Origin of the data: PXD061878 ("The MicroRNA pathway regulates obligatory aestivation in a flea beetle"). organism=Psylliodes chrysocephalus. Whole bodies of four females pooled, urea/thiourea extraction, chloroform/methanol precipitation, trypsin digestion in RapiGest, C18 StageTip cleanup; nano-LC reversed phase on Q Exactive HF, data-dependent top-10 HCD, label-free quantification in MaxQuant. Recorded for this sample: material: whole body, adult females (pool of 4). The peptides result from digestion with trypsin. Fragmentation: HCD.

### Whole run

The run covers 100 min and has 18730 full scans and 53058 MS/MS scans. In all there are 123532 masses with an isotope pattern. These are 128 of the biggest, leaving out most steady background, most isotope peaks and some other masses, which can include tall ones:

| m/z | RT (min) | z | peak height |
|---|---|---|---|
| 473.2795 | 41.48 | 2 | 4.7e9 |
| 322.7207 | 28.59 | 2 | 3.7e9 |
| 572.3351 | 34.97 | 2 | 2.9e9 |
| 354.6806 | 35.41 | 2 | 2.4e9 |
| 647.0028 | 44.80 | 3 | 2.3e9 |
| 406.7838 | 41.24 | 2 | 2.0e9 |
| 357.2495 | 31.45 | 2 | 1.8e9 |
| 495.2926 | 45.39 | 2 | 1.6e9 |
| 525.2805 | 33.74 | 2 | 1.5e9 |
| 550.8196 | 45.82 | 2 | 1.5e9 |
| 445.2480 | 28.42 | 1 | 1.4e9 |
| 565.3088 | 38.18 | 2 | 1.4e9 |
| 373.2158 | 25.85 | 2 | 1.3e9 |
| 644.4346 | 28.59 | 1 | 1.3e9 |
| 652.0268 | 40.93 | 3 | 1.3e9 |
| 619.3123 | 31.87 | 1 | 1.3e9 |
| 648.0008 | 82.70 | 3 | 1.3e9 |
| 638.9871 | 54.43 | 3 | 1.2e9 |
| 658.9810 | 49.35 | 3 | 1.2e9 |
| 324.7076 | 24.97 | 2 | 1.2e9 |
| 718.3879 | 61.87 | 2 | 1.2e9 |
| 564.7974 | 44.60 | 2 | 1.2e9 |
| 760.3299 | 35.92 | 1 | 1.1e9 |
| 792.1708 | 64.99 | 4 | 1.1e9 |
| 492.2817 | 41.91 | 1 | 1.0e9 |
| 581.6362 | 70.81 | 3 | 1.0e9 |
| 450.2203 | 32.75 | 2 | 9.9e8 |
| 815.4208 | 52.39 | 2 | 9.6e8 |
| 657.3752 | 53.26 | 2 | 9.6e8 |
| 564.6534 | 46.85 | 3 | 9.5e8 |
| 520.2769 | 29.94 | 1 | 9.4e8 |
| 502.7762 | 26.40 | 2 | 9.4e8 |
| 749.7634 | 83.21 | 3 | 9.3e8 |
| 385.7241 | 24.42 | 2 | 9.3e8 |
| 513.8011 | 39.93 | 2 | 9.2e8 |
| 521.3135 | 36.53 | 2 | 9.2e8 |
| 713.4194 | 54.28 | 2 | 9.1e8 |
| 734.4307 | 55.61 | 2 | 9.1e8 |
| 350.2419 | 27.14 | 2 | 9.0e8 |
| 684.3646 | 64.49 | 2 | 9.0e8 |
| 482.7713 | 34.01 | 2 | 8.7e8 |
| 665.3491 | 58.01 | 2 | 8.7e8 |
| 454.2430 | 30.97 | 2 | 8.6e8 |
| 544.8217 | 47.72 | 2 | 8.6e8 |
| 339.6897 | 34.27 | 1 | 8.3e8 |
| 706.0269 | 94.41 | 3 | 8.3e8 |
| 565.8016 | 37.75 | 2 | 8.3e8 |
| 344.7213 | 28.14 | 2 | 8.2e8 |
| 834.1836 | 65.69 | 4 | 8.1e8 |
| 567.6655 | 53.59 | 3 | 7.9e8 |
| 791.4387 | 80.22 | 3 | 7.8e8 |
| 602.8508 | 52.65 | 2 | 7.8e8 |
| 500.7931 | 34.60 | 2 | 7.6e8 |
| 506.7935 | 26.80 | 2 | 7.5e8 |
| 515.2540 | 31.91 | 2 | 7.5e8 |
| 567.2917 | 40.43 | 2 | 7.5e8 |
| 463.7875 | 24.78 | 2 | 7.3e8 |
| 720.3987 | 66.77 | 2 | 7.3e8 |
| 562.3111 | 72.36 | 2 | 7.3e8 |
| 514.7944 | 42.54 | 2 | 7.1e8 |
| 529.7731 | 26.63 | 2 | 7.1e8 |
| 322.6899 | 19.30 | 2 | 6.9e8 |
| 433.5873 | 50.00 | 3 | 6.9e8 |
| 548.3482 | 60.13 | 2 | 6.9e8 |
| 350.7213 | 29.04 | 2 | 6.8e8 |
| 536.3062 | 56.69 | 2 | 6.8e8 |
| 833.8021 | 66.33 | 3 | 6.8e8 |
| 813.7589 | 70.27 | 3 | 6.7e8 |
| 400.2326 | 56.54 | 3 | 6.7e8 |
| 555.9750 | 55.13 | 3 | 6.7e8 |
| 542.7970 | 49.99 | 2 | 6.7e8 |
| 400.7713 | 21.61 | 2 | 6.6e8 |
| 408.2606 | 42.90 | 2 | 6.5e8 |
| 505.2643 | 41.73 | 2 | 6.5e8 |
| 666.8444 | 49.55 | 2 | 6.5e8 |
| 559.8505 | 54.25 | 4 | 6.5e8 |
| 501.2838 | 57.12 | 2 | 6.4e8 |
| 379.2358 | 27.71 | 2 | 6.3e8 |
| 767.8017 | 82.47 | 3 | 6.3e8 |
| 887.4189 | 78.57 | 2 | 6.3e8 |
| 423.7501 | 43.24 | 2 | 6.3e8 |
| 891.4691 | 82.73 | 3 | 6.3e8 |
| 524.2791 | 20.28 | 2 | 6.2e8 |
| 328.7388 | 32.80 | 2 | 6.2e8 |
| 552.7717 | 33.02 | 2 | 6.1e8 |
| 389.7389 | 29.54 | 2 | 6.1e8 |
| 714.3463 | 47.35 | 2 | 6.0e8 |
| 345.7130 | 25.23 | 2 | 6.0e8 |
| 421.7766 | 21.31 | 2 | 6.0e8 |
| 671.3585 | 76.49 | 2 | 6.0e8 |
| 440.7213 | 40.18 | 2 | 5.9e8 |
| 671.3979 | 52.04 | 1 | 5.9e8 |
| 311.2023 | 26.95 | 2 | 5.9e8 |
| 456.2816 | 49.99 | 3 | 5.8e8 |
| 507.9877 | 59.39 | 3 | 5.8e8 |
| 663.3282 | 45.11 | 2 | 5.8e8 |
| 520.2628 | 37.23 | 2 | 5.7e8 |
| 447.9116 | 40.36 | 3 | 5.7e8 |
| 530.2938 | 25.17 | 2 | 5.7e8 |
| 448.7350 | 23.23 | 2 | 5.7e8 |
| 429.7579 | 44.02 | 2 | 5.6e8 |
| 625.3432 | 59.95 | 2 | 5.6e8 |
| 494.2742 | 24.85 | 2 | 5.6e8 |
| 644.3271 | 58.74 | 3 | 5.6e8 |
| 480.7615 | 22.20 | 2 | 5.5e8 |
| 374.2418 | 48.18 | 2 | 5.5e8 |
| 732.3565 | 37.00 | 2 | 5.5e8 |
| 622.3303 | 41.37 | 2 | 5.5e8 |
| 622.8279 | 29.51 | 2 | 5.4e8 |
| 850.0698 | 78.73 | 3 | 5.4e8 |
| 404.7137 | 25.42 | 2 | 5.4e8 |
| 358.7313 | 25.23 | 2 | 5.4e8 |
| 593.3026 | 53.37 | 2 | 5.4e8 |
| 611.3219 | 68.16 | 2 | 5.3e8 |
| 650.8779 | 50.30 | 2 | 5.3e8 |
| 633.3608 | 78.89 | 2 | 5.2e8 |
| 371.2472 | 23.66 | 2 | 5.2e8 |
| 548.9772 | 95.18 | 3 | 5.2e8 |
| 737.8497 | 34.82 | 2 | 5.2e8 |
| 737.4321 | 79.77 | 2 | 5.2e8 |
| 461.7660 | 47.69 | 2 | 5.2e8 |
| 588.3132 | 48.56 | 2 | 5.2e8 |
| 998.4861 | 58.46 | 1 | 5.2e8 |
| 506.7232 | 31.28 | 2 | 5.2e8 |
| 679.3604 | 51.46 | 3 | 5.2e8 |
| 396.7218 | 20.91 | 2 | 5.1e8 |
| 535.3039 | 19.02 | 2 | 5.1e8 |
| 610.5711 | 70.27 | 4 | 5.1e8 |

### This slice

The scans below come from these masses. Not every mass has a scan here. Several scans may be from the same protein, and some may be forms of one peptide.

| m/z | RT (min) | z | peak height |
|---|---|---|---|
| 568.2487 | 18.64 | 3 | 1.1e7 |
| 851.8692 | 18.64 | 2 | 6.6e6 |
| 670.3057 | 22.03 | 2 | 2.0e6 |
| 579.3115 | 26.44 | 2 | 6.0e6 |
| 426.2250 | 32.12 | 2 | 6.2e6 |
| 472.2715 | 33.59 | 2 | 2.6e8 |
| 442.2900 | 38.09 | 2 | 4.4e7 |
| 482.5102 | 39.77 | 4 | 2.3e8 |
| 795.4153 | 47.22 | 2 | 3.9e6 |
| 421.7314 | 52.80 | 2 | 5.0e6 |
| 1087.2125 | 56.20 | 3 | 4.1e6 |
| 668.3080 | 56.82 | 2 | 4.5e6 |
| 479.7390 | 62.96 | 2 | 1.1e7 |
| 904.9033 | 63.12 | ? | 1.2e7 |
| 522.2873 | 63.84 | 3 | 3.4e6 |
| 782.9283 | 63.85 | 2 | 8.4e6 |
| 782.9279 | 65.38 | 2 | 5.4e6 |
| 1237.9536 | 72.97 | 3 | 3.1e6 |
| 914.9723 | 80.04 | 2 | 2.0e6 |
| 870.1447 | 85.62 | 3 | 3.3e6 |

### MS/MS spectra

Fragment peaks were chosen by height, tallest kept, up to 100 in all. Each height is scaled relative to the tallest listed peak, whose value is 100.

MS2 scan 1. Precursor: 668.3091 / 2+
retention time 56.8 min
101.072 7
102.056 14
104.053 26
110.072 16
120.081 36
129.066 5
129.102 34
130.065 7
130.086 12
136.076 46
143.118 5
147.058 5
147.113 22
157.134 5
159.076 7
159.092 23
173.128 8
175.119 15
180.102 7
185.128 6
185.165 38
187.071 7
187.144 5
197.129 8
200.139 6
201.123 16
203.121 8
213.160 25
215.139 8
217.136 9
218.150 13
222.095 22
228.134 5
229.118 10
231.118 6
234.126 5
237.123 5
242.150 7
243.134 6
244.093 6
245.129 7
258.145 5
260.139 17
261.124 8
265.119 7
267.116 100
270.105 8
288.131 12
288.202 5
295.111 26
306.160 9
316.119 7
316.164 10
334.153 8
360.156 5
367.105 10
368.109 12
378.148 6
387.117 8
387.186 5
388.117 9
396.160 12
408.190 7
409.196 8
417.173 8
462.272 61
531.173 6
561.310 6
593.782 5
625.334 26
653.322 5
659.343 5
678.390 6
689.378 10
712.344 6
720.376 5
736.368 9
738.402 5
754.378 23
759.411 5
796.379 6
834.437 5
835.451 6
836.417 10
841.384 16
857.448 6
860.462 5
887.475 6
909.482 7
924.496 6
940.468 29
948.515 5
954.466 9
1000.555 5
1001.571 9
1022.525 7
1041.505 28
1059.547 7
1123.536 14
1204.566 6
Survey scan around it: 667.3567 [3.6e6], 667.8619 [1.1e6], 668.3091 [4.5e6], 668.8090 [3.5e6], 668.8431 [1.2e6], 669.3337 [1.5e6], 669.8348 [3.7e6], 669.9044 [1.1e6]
Fragment ions:
- y1, 147.113
- y2, 218.150
- y4, 462.272
- y5, 625.334
- y6, 754.378
- y8, 1041.505
- y9, 1204.566
- b2, 295.111
- b3, 396.160
- y1-H2O, 129.102
- y1-NH3, 130.086
- y2-H2O, 200.139
- y2-NH3, 201.123
- y6-H2O, 736.368
- y9-H2O++, 593.782
- b3-H2O, 378.148
- a2, 267.116
- internal PF-CO, 217.136
- internal YT-CO, 237.123
- internal PF, 245.129
- internal YP, 261.124
- internal YT, 265.119
- internal PFA, 316.164
- internal YPF, 408.190
- E immonium, 102.056
- M immonium, 104.053
- F immonium, 120.081
- Y immonium, 136.076
- W immonium, 159.092
Peptide candidates:
- MYTWEYPFAK: 99%

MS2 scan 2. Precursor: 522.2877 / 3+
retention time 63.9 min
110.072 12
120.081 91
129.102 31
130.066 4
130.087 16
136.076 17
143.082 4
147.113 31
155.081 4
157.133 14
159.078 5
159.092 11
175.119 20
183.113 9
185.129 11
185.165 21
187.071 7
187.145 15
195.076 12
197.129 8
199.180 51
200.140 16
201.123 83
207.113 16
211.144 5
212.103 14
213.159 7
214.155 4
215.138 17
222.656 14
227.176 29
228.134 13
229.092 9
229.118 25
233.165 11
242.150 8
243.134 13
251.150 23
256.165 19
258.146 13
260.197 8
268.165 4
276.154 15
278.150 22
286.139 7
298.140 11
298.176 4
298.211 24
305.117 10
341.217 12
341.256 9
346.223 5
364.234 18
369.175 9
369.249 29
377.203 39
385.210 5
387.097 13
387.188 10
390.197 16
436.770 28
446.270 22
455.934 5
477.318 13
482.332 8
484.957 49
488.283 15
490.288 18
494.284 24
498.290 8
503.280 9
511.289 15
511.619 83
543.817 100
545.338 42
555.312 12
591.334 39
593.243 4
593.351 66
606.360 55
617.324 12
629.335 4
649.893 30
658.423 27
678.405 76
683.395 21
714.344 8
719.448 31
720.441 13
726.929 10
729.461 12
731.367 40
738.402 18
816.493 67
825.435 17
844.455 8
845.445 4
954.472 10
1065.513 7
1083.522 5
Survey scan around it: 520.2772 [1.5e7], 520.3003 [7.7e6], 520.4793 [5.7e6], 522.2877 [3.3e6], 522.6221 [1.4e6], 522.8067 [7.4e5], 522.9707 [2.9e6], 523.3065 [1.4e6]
Fragment ions:
- y1, 147.113
- y2, 276.154
- y3, 377.203
- y4, 490.288
- y5, 591.334
- y6, 738.402
- y7, 825.435
- y8, 954.472
- y9, 1083.522
- b2, 227.176
- b3, 298.211
- b4, 369.249
- b5, 482.332
- y1-H2O, 129.102
- y1-NH3, 130.087
- y2-H2O, 258.146
- y2-NH3++, 130.066
- y9-H2O, 1065.513
- a2, 199.180
- a4, 341.256
- internal LAA, 256.165
- internal AAIE, 385.210
- F immonium, 120.081
Peptide candidates:
- LLAAIEESFTITEK: 99%
Probably mixed in: HIILELLNNLNEK (3+, m/z 521.64): b2 251.150, b3 364.234, y3 390.197, b4 477.318, y4 503.280, b5 606.360, y5 617.324, b6 719.448, y6 731.367, y7 844.455

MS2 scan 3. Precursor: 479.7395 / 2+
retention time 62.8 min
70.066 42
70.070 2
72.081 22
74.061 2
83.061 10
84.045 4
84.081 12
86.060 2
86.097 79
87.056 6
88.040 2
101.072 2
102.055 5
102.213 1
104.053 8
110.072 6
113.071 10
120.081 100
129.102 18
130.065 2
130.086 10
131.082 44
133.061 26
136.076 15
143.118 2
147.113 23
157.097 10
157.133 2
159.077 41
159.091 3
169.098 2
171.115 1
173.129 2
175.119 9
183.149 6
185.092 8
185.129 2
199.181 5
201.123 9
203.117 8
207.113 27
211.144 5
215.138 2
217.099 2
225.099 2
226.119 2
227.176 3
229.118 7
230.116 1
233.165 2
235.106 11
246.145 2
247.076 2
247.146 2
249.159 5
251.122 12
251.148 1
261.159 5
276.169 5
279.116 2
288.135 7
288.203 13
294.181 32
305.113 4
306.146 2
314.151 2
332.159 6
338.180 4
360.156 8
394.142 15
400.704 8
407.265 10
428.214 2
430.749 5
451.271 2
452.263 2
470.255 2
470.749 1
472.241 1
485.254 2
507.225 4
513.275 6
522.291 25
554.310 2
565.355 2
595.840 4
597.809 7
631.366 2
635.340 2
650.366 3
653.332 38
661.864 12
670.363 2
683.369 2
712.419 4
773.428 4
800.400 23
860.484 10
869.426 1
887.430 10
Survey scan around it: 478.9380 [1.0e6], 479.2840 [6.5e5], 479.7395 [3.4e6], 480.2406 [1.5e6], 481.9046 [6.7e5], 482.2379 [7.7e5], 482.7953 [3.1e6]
Fragment ions:
- y1, 147.113
- y2, 294.181
- y3, 407.265
- y4, 522.291
- y5, 653.332
- y6, 800.400
- y6++, 400.704
- y7, 887.430
- b2, 159.077
- b3, 306.146
- y1-H2O, 129.102
- y1-NH3, 130.086
- y2-H2O, 276.169
- y7-H2O, 869.426
- b3-H2O, 288.135
- a2, 131.082
- internal DI-CO, 201.123
- internal SF-CO, 207.113
- internal SF-H2O, 217.099
- internal DI, 229.118
- internal IF-CO, 233.165
- internal SF, 235.106
- internal MD, 247.076
- internal FM-CO, 251.122
- internal IF, 261.159
- internal FM, 279.116
- internal MDI, 360.156
- internal FMD, 394.142
- internal FMDI, 507.225
- K-NH3 immonium, 84.081
- L/I immonium, 86.097
- D immonium, 88.040
- M immonium, 104.053
- F immonium, 120.081
Peptide candidates:
- ASFMDIFK: 99%

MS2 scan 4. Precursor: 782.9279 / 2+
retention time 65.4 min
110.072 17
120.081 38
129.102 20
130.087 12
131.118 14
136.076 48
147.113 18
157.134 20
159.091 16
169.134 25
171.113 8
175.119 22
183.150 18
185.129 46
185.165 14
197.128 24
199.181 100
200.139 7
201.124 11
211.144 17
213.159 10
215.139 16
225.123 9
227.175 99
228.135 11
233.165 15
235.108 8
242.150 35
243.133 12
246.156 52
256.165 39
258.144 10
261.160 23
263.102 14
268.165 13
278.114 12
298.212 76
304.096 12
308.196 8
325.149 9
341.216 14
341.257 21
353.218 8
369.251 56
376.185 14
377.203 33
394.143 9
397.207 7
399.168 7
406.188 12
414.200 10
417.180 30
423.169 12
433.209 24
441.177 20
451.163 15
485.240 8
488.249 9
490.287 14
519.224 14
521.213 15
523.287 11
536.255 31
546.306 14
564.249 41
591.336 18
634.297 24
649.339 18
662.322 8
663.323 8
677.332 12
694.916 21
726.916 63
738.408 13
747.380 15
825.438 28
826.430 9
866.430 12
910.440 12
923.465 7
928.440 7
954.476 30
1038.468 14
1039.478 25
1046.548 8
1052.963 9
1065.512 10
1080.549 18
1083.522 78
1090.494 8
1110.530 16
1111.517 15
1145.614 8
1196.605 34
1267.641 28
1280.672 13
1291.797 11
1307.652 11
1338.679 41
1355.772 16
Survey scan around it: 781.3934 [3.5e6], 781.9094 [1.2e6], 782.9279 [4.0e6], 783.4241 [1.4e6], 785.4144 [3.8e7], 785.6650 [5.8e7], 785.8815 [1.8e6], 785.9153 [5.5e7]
Same neutral mass as scan 2, in a different charge state. The peaks in common include that scan's y1, y3, y4, y5, y6, y7, y8 and y9.
Fragment ions:
- y1, 147.113
- y3, 377.203
- y4, 490.287
- y5, 591.336
- y6, 738.408
- y7, 825.438
- y8, 954.476
- y9, 1083.522
- y10, 1196.605
- y11, 1267.641
- y12, 1338.679
- b2, 227.175
- b3, 298.212
- b4, 369.251
- y1-H2O, 129.102
- y1-NH3, 130.087
- y2-H2O, 258.144
- y9-H2O, 1065.512
- a2, 199.181
- a4, 341.257
- internal LAA, 256.165
- F immonium, 120.081
Peptide candidates:
- LLAAIEESFTITEK: 99%

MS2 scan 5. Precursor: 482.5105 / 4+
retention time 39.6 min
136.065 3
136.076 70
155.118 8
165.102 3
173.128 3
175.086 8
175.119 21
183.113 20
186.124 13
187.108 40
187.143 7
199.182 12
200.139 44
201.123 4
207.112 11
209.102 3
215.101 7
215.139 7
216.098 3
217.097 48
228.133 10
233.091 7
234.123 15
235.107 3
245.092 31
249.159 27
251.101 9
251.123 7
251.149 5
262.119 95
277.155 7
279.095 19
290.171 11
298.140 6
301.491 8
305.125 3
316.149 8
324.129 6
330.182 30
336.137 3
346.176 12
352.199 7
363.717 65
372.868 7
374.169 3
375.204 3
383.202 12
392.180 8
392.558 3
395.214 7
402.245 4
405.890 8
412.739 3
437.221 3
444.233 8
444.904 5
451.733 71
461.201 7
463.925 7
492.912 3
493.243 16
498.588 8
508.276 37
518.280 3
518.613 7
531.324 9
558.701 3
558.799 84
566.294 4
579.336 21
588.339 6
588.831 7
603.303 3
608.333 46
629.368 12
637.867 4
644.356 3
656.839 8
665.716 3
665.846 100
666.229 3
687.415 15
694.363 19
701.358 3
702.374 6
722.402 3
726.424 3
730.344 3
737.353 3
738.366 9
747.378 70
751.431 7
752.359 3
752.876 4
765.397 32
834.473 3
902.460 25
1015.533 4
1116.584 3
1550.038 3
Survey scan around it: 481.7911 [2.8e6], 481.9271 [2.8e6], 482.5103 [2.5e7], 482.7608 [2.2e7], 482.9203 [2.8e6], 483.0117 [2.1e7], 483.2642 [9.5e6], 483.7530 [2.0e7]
Fragment ions: no assignments
Peptide candidates: none found

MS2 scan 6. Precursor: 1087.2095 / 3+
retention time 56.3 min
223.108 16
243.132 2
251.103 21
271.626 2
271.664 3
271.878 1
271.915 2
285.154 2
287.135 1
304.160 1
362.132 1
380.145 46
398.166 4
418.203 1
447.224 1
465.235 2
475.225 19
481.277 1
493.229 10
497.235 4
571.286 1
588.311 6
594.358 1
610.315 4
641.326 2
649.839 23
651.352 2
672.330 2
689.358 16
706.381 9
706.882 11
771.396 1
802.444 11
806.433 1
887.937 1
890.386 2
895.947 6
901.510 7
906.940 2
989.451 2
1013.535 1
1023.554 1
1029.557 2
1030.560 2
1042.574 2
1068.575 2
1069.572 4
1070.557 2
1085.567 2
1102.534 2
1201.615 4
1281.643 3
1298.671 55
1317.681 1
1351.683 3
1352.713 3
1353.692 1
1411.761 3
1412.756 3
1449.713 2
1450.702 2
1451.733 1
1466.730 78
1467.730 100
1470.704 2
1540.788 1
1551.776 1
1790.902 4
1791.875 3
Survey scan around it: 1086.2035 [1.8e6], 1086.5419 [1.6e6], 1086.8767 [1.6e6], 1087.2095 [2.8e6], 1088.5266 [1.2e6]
Fragment ions: no assignments
Peptide candidates: none found

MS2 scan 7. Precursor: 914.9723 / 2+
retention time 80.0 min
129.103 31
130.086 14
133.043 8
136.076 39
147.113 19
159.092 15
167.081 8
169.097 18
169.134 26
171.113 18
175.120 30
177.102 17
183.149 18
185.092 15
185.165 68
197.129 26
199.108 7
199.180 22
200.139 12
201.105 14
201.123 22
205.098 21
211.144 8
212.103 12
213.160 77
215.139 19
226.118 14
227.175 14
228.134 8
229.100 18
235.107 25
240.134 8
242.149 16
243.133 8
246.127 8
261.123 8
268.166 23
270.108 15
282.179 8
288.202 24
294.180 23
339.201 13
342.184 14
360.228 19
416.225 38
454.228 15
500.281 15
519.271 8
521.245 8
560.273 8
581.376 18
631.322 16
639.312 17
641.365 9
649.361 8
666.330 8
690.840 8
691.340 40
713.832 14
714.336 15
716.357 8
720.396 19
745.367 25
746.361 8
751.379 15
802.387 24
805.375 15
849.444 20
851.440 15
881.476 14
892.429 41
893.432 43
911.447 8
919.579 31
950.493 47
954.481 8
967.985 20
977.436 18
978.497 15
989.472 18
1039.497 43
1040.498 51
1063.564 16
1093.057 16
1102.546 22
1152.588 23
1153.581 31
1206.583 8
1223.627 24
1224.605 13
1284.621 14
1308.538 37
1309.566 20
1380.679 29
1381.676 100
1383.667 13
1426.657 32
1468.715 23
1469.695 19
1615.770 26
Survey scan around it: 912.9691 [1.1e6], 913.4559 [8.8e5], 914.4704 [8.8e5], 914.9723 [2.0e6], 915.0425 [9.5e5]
Fragment ions:
- y1, 175.120
- y4, 416.225
- y6, 631.322
- y7, 745.367
- y8, 892.429
- y9, 1039.497
- y10, 1152.588
- y12, 1380.679
- y12++, 690.840
- b2, 213.160
- b3, 360.228
- a2, 185.165
- internal PML, 342.184
- y12++ iso1, 691.340
- y8 iso1, 893.432
- y9 iso1, 1040.498
- y12 iso1, 1381.676
Peptide candidates:
- IVFSPMLFFNTNPSGR via the M+2 peak: 99%

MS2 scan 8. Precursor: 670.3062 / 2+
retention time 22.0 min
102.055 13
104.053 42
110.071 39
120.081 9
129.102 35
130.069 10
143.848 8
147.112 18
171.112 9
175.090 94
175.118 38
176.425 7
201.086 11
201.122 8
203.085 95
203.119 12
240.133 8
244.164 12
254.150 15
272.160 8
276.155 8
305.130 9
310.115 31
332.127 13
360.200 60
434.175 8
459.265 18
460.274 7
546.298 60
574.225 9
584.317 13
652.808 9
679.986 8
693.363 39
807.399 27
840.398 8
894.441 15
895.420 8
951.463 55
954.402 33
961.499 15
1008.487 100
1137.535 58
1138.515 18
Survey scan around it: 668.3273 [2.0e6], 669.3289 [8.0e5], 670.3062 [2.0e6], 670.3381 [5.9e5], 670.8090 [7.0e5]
Fragment ions:
- y1, 175.118
- y3, 360.200
- y4, 459.265
- y5, 546.298
- y6, 693.363
- y7, 807.399
- y8, 894.441
- y9, 951.463
- y10, 1008.487
- y11, 1137.535
- b2, 203.085
- b3, 332.127
- a2, 175.090
- internal AE, 201.086
- E immonium, 102.055
- M immonium, 104.053
- F immonium, 120.081
Peptide candidates:
- MAEGGSNFSVGQR: 99%

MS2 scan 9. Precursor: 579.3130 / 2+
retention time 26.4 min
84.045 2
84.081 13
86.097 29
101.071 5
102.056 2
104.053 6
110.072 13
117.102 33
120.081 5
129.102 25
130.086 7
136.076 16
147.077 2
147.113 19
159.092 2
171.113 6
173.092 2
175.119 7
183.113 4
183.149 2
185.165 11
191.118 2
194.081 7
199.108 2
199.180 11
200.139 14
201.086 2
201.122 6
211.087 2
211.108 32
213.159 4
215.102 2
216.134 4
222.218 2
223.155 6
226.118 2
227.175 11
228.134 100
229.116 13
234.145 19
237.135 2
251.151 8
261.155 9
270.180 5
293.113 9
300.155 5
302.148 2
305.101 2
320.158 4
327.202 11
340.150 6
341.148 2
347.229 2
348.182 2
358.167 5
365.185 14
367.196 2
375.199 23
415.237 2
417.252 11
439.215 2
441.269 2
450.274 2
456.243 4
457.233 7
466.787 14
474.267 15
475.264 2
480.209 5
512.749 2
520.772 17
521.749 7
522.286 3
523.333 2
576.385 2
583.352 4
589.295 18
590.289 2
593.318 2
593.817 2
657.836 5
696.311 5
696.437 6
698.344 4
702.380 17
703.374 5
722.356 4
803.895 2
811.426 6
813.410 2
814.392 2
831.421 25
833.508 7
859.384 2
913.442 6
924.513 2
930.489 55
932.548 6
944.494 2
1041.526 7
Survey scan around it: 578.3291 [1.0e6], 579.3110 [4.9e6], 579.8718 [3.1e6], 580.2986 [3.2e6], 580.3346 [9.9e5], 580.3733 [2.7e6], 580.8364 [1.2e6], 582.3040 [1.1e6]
Fragment ions:
- y1, 147.113
- y2, 261.155
- y3, 375.199
- y4, 474.267
- y5, 589.295
- y6, 702.380
- y7, 831.421
- y8, 930.489
- b2, 228.134
- b3, 327.202
- b4, 456.243
- y1-H2O, 129.102
- y1-NH3, 130.086
- y7-H2O, 813.410
- y7-NH3, 814.392
- y9-NH3, 1041.526
- y9-H2O++, 520.772
- b2-NH3, 211.108
- b4-NH3, 439.215
- a2, 200.139
- internal DV, 215.102
- E-H2O immonium, 84.045
- K-NH3 immonium, 84.081
- L/I immonium, 86.097
- Q immonium, 101.071
- E immonium, 102.056
Peptide candidates:
- VQVEIDVNNK: 99%

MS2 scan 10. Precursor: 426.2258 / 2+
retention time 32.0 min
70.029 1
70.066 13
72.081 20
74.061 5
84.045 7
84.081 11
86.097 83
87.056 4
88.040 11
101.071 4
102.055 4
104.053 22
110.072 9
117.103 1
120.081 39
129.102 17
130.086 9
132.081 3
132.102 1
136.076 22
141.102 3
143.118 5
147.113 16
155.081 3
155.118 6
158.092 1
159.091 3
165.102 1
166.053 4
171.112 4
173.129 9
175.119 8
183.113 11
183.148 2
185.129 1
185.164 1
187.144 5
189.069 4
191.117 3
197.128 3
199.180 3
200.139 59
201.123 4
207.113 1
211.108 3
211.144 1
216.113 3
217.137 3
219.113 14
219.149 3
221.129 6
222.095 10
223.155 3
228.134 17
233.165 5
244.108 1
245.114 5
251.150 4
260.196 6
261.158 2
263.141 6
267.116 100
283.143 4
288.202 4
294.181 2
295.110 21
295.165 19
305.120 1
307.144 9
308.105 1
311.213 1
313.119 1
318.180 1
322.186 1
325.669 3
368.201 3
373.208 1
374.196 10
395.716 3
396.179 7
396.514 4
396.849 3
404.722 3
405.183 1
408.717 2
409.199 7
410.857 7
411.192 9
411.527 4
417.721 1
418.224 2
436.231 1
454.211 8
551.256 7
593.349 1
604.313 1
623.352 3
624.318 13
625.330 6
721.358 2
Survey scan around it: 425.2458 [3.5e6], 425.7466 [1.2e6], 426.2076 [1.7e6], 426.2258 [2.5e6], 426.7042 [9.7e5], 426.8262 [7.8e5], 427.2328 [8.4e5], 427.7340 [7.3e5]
Fragment ions:
- y1, 147.113
- y2, 307.144
- y3, 454.211
- y5, 624.318
- b2, 228.134
- y1-H2O, 129.102
- y1-NH3, 130.086
- b2-NH3, 211.108
- a1, 87.056
- a2, 200.139
- internal GIF, 318.180
- K-NH3 immonium, 84.081
- L/I immonium, 86.097
- F immonium, 120.081
Peptide candidates:
- NLGIFC[Carbamidomethyl]K: 90%

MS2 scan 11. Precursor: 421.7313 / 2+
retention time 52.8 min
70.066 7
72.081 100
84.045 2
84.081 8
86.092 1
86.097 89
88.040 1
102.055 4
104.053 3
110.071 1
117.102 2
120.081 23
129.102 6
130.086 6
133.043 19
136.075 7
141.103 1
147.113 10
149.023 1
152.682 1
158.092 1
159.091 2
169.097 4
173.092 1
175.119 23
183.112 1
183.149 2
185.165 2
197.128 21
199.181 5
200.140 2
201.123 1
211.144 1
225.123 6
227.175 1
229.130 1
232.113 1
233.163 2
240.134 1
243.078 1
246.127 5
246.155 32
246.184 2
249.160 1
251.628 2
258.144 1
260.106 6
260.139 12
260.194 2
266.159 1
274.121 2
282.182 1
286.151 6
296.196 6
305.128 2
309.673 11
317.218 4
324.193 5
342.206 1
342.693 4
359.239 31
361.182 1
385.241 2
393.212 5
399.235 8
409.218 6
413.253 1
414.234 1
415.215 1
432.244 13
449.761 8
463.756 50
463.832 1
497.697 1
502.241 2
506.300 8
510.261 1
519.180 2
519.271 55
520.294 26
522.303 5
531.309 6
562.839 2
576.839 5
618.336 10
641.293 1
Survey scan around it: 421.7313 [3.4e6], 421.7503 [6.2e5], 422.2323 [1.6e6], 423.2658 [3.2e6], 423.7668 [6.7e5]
Fragment ions:
- y1, 175.119
- y2, 246.155
- y3, 359.239
- y4, 519.271
- y4++, 260.139
- y5, 618.336
- y5++, 309.673
- b2, 225.123
- b3, 324.193
- y1-NH3, 158.092
- y2-NH3, 229.130
- y4-NH3, 502.241
- y4-NH3++, 251.628
- a1, 84.045
- a2, 197.128
- a3, 296.196
- internal VC[Carbamidomethyl]-CO, 232.113
- internal C[Carbamidomethyl]L-CO, 246.127
- internal VC[Carbamidomethyl], 260.106
- internal C[Carbamidomethyl]L, 274.121
- V immonium, 72.081
- L/I immonium, 86.097
- C(cam) immonium, 133.043
Peptide candidates:
- [Gln->pyro-Glu]-QLVC[Carbamidomethyl]LAR: 98%

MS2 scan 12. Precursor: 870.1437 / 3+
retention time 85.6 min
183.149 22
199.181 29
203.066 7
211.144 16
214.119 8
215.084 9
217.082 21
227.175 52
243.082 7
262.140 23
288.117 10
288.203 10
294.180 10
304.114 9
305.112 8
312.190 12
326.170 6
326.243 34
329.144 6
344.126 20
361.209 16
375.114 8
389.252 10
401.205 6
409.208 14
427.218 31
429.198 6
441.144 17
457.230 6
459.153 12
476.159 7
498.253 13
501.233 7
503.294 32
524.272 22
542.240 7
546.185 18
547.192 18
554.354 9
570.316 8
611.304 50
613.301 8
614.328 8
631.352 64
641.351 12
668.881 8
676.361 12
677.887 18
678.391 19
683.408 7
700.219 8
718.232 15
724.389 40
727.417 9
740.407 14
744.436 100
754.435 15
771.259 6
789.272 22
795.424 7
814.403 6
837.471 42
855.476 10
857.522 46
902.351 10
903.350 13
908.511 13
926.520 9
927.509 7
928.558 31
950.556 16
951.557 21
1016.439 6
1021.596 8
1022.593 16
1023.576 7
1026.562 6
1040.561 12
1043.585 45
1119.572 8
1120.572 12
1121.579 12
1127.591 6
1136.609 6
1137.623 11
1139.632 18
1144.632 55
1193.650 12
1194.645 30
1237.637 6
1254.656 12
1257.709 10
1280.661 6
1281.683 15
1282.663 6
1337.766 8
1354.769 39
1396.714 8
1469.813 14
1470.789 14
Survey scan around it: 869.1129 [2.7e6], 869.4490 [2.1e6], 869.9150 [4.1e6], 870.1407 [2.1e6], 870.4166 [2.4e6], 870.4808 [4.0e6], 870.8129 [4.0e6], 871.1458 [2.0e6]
Fragment ions:
- y2, 288.203
- y3, 389.252
- y4, 503.294
- y5, 631.352
- y6, 744.436
- y7, 857.522
- y8, 928.558
- y9, 1043.585
- y10, 1144.632
- y11, 1257.709
- y12, 1354.769
- y12++, 677.887
- b2, 227.175
- b3, 326.243
- b5, 554.354
- b7, 754.435
- b8, 855.476
- b9, 926.520
- b10, 1040.561
- b11, 1139.632
- b12, 1254.656
- y5-NH3, 614.328
- y6-NH3, 727.417
- y9-NH3, 1026.562
- y12-H2O++, 668.881
- b8-H2O, 837.471
- b9-H2O, 908.511
- b12-NH3, 1237.637
- a2, 199.181
- internal PL-CO, 183.149
- internal PL, 211.144
- internal NV, 214.119
- internal TD, 217.082
- internal TDA, 288.117
- internal PLT-H2O, 294.180
- internal PLT, 312.190
- internal DPL, 326.170
- internal NVD, 329.144
- internal LTDA, 401.205
- internal DPLT, 427.218
- internal LDEA, 429.198
- internal VLDE, 457.230
- internal PLTDA, 498.253
- y12++ iso1, 678.391
Peptide candidates:
- ILVLDEATANVDPLTDAIIQNTIR: 99%

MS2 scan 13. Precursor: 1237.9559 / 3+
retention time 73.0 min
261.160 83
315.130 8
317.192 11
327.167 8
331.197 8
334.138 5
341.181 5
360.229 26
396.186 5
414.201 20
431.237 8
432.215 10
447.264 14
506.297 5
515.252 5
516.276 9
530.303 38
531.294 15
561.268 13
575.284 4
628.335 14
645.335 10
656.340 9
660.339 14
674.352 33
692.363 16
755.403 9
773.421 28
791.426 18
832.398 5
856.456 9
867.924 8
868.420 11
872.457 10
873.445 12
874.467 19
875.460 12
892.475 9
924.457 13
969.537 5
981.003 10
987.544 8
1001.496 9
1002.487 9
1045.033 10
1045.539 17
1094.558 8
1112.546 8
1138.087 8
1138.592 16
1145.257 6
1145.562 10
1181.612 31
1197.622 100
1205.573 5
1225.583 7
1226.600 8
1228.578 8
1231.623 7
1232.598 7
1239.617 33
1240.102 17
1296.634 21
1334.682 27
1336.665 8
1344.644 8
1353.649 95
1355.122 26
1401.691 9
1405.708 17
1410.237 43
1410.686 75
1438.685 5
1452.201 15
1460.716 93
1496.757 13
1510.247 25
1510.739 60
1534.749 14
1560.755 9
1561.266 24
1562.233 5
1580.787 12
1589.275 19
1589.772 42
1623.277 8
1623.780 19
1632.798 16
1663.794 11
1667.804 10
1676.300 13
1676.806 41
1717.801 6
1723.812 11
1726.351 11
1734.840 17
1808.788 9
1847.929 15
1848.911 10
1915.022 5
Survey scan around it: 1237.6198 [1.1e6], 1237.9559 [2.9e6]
Fragment ions: no assignments
Peptide candidates: none found

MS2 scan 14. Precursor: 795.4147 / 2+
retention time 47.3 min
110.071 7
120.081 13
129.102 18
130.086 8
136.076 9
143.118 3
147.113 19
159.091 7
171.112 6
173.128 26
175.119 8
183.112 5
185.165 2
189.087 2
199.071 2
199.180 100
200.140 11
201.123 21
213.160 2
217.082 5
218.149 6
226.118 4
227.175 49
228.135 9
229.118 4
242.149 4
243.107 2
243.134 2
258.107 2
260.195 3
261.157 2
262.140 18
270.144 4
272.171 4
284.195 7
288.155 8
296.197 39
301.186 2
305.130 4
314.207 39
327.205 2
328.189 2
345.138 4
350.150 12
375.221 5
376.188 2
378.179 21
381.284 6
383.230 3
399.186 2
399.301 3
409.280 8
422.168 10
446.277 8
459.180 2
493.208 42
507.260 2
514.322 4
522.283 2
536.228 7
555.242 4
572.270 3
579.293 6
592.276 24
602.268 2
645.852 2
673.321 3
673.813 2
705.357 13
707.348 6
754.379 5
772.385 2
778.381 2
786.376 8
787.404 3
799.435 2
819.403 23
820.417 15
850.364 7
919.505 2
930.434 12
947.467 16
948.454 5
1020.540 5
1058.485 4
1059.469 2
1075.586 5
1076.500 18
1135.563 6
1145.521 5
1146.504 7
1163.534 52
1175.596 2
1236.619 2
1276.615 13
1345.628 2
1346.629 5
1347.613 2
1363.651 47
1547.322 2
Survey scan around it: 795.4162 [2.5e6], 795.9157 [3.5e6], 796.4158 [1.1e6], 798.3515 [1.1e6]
Fragment ions:
- y1, 147.113
- y2, 218.149
- y3, 378.179
- y4, 493.208
- y5, 592.276
- y6, 705.357
- y7, 819.403
- y8, 947.467
- y9, 1076.500
- y10, 1163.534
- y11, 1276.615
- y12, 1363.651
- b2, 227.175
- b3, 314.207
- b5, 514.322
- y1-H2O, 129.102
- y1-NH3, 130.086
- y2-H2O, 200.140
- y2-NH3, 201.123
- y8-NH3, 930.434
- y9-H2O, 1058.485
- y9-NH3, 1059.469
- y10-H2O, 1145.521
- y10-NH3, 1146.504
- y12-H2O, 1345.628
- y12-NH3, 1346.629
- y12-H2O++, 673.321
- y12-NH3++, 673.813
- b3-H2O, 296.197
- b4-H2O, 409.280
- a2, 199.180
- internal LV-CO, 185.165
- internal SE-CO, 189.087
- internal SE-H2O, 199.071
- internal LV, 213.160
- internal SE, 217.082
- internal NL, 228.135
- internal QN, 243.107
- internal EQ, 258.107
- internal SLS-H2O, 270.144
- internal SLS, 288.155
- internal NLV, 327.205
- internal LVD, 328.189
- internal SEQ, 345.138
- internal SEQN, 459.180
Peptide candidates:
- LISLSEQNLVDC[Carbamidomethyl]AK: 99%

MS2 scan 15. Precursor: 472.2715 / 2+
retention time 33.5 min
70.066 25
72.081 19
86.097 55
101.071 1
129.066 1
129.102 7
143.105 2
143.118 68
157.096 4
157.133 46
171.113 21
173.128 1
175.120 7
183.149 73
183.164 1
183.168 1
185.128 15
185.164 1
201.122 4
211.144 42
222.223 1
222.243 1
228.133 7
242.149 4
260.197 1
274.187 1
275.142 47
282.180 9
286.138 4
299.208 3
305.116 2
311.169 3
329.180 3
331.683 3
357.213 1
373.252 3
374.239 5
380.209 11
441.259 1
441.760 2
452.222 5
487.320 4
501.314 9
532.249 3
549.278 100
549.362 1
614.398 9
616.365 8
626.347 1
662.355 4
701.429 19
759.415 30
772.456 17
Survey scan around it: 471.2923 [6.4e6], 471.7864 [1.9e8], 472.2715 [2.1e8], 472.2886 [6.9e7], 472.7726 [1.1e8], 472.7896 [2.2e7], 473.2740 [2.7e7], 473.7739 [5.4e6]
Fragment ions:
- y1, 175.120
- y4, 452.222
- y5, 549.278
- y5++, 275.142
- y6, 662.355
- y6++, 331.683
- y7, 759.415
- y7++, 380.209
- b2, 185.128
- b3, 282.180
- y5-NH3, 532.249
- a2, 157.133
- internal LP-CO, 183.149
- internal LP, 211.144
- P immonium, 70.066
- L/I immonium, 86.097
Peptide candidates:
- ALPLPGGYR: 80%
Probably mixed in: AVGVELNLK (2+, m/z 471.78): b2 171.113, b3 228.133, y2 260.197, y3 374.239, y4 487.320, y5 616.365, y7 772.456

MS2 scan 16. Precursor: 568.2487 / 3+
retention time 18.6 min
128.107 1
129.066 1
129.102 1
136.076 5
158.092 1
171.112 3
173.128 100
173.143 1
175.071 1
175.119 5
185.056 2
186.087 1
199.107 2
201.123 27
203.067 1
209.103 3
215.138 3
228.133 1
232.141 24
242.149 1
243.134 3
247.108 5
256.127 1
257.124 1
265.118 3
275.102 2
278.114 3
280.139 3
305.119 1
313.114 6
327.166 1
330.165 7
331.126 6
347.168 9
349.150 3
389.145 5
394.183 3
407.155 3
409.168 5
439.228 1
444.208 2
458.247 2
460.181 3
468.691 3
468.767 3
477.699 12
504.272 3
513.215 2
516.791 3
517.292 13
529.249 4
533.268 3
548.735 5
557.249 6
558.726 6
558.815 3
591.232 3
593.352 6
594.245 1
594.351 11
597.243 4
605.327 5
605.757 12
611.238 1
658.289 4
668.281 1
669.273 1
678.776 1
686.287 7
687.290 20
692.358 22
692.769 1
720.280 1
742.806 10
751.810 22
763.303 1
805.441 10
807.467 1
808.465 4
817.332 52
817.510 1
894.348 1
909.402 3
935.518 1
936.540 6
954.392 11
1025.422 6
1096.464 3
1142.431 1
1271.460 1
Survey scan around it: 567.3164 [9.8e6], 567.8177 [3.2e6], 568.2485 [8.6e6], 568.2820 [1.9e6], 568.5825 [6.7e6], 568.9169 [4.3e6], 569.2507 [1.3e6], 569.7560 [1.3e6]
Fragment ions:
- y1, 175.119
- y2, 232.141
- y3, 347.168
- y5, 591.232
- y6, 720.280
- y7, 817.332
- y7++, 409.168
- y8, 954.392
- y8++, 477.699
- y9, 1025.422
- y9++, 513.215
- y10, 1096.464
- y10++, 548.735
- y11++, 605.757
- y12++, 687.290
- y13++, 751.810
- b2, 201.123
- b3, 330.165
- y1-NH3, 158.092
- y8-H2O++, 468.691
- y11-NH3++, 597.243
- y13-H2O++, 742.806
- a2, 173.128
- internal NA, 186.087
- internal AH, 209.103
- internal LE-CO, 215.138
- internal LE, 243.134
- internal NAA, 257.124
- internal YN, 278.114
- internal AAH, 280.139
- internal YNA, 349.150
- internal EYN-H2O, 389.145
- internal NAAH, 394.183
- internal EYN, 407.155
- Y immonium, 136.076
Peptide candidates:
- SLEYNAAHPEEDDGR: 99%
Probably mixed in: DSQISTTVER (2+, m/z 568.28): b2 203.067, b3 331.126, b4 444.208, y5 605.327, y6 692.358, y7 805.441

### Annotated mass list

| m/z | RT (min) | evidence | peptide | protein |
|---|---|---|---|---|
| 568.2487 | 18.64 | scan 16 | SLEYNAAHPEEDDGR | Uncharacterized protein (A0A9P0G9E7) |
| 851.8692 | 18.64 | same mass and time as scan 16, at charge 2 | SLEYNAAHPEEDDGR | Uncharacterized protein (A0A9P0G9E7) |
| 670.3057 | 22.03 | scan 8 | MAEGGSNFSVGQR | Uncharacterized protein (A0A9P0CUB7) |
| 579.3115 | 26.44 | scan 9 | VQVEIDVNNK | Major facilitator superfamily (MFS) profile domain-containing protein (A0A9P0GKI7) |
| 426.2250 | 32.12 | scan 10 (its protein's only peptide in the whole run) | NLGIFC[Carbamidomethyl]K | Phosphomevalonate kinase (A0A9P0D0X0) (rests on one peptide) |
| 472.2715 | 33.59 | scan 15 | ALPLPGGYR (uncertain) | Uncharacterized protein (A0A9P0G9E7), if the peptide is right |
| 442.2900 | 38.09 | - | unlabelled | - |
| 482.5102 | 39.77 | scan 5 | unlabelled | - |
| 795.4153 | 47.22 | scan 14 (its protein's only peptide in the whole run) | LISLSEQNLVDC[Carbamidomethyl]AK | Uncharacterized protein (A0A9P0CKL0) (rests on one peptide) |
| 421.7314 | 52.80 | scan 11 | [Gln->pyro-Glu]-QLVC[Carbamidomethyl]LAR | Uncharacterized protein (A0A9P0CUB7) |
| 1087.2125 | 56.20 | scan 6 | unlabelled | - |
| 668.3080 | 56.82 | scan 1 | MYTWEYPFAK | Uncharacterized protein (A0A9P0CUB7) |
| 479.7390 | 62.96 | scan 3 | ASFMDIFK | Major facilitator superfamily (MFS) profile domain-containing protein (A0A9P0GKI7) |
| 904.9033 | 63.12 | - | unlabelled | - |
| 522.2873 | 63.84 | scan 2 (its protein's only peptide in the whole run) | LLAAIEESFTITEK | GST C-terminal domain-containing protein (A0A9P0D456) (rests on one peptide) |
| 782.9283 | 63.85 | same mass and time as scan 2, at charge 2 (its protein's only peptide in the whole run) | LLAAIEESFTITEK | GST C-terminal domain-containing protein (A0A9P0D456) (rests on one peptide) |
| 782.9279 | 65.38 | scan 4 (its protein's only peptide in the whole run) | LLAAIEESFTITEK | GST C-terminal domain-containing protein (A0A9P0D456) (rests on one peptide) |
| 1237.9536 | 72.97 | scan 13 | unlabelled | - |
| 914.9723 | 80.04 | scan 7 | IVFSPMLFFNTNPSGR via the M+2 peak | a variant or close relative of Uncharacterized protein (A0A9P0CUB7) |
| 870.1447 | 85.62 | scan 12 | ILVLDEATANVDPLTDAIIQNTIR | a variant or close relative of Uncharacterized protein (A0A9P0CUB7) |

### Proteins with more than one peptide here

- Scans 1, 7, 8, 11 and 12: 5 peptides of Uncharacterized protein (PSYICH_LOCUS6136, A0A9P0CUB7) or of its close relatives.
- Scans 3 and 9: 2 peptides of Major facilitator superfamily (MFS) profile domain-containing protein (PSYICH_LOCUS12549, A0A9P0GKI7). These scans cover residues 260-277 of its 491 residues.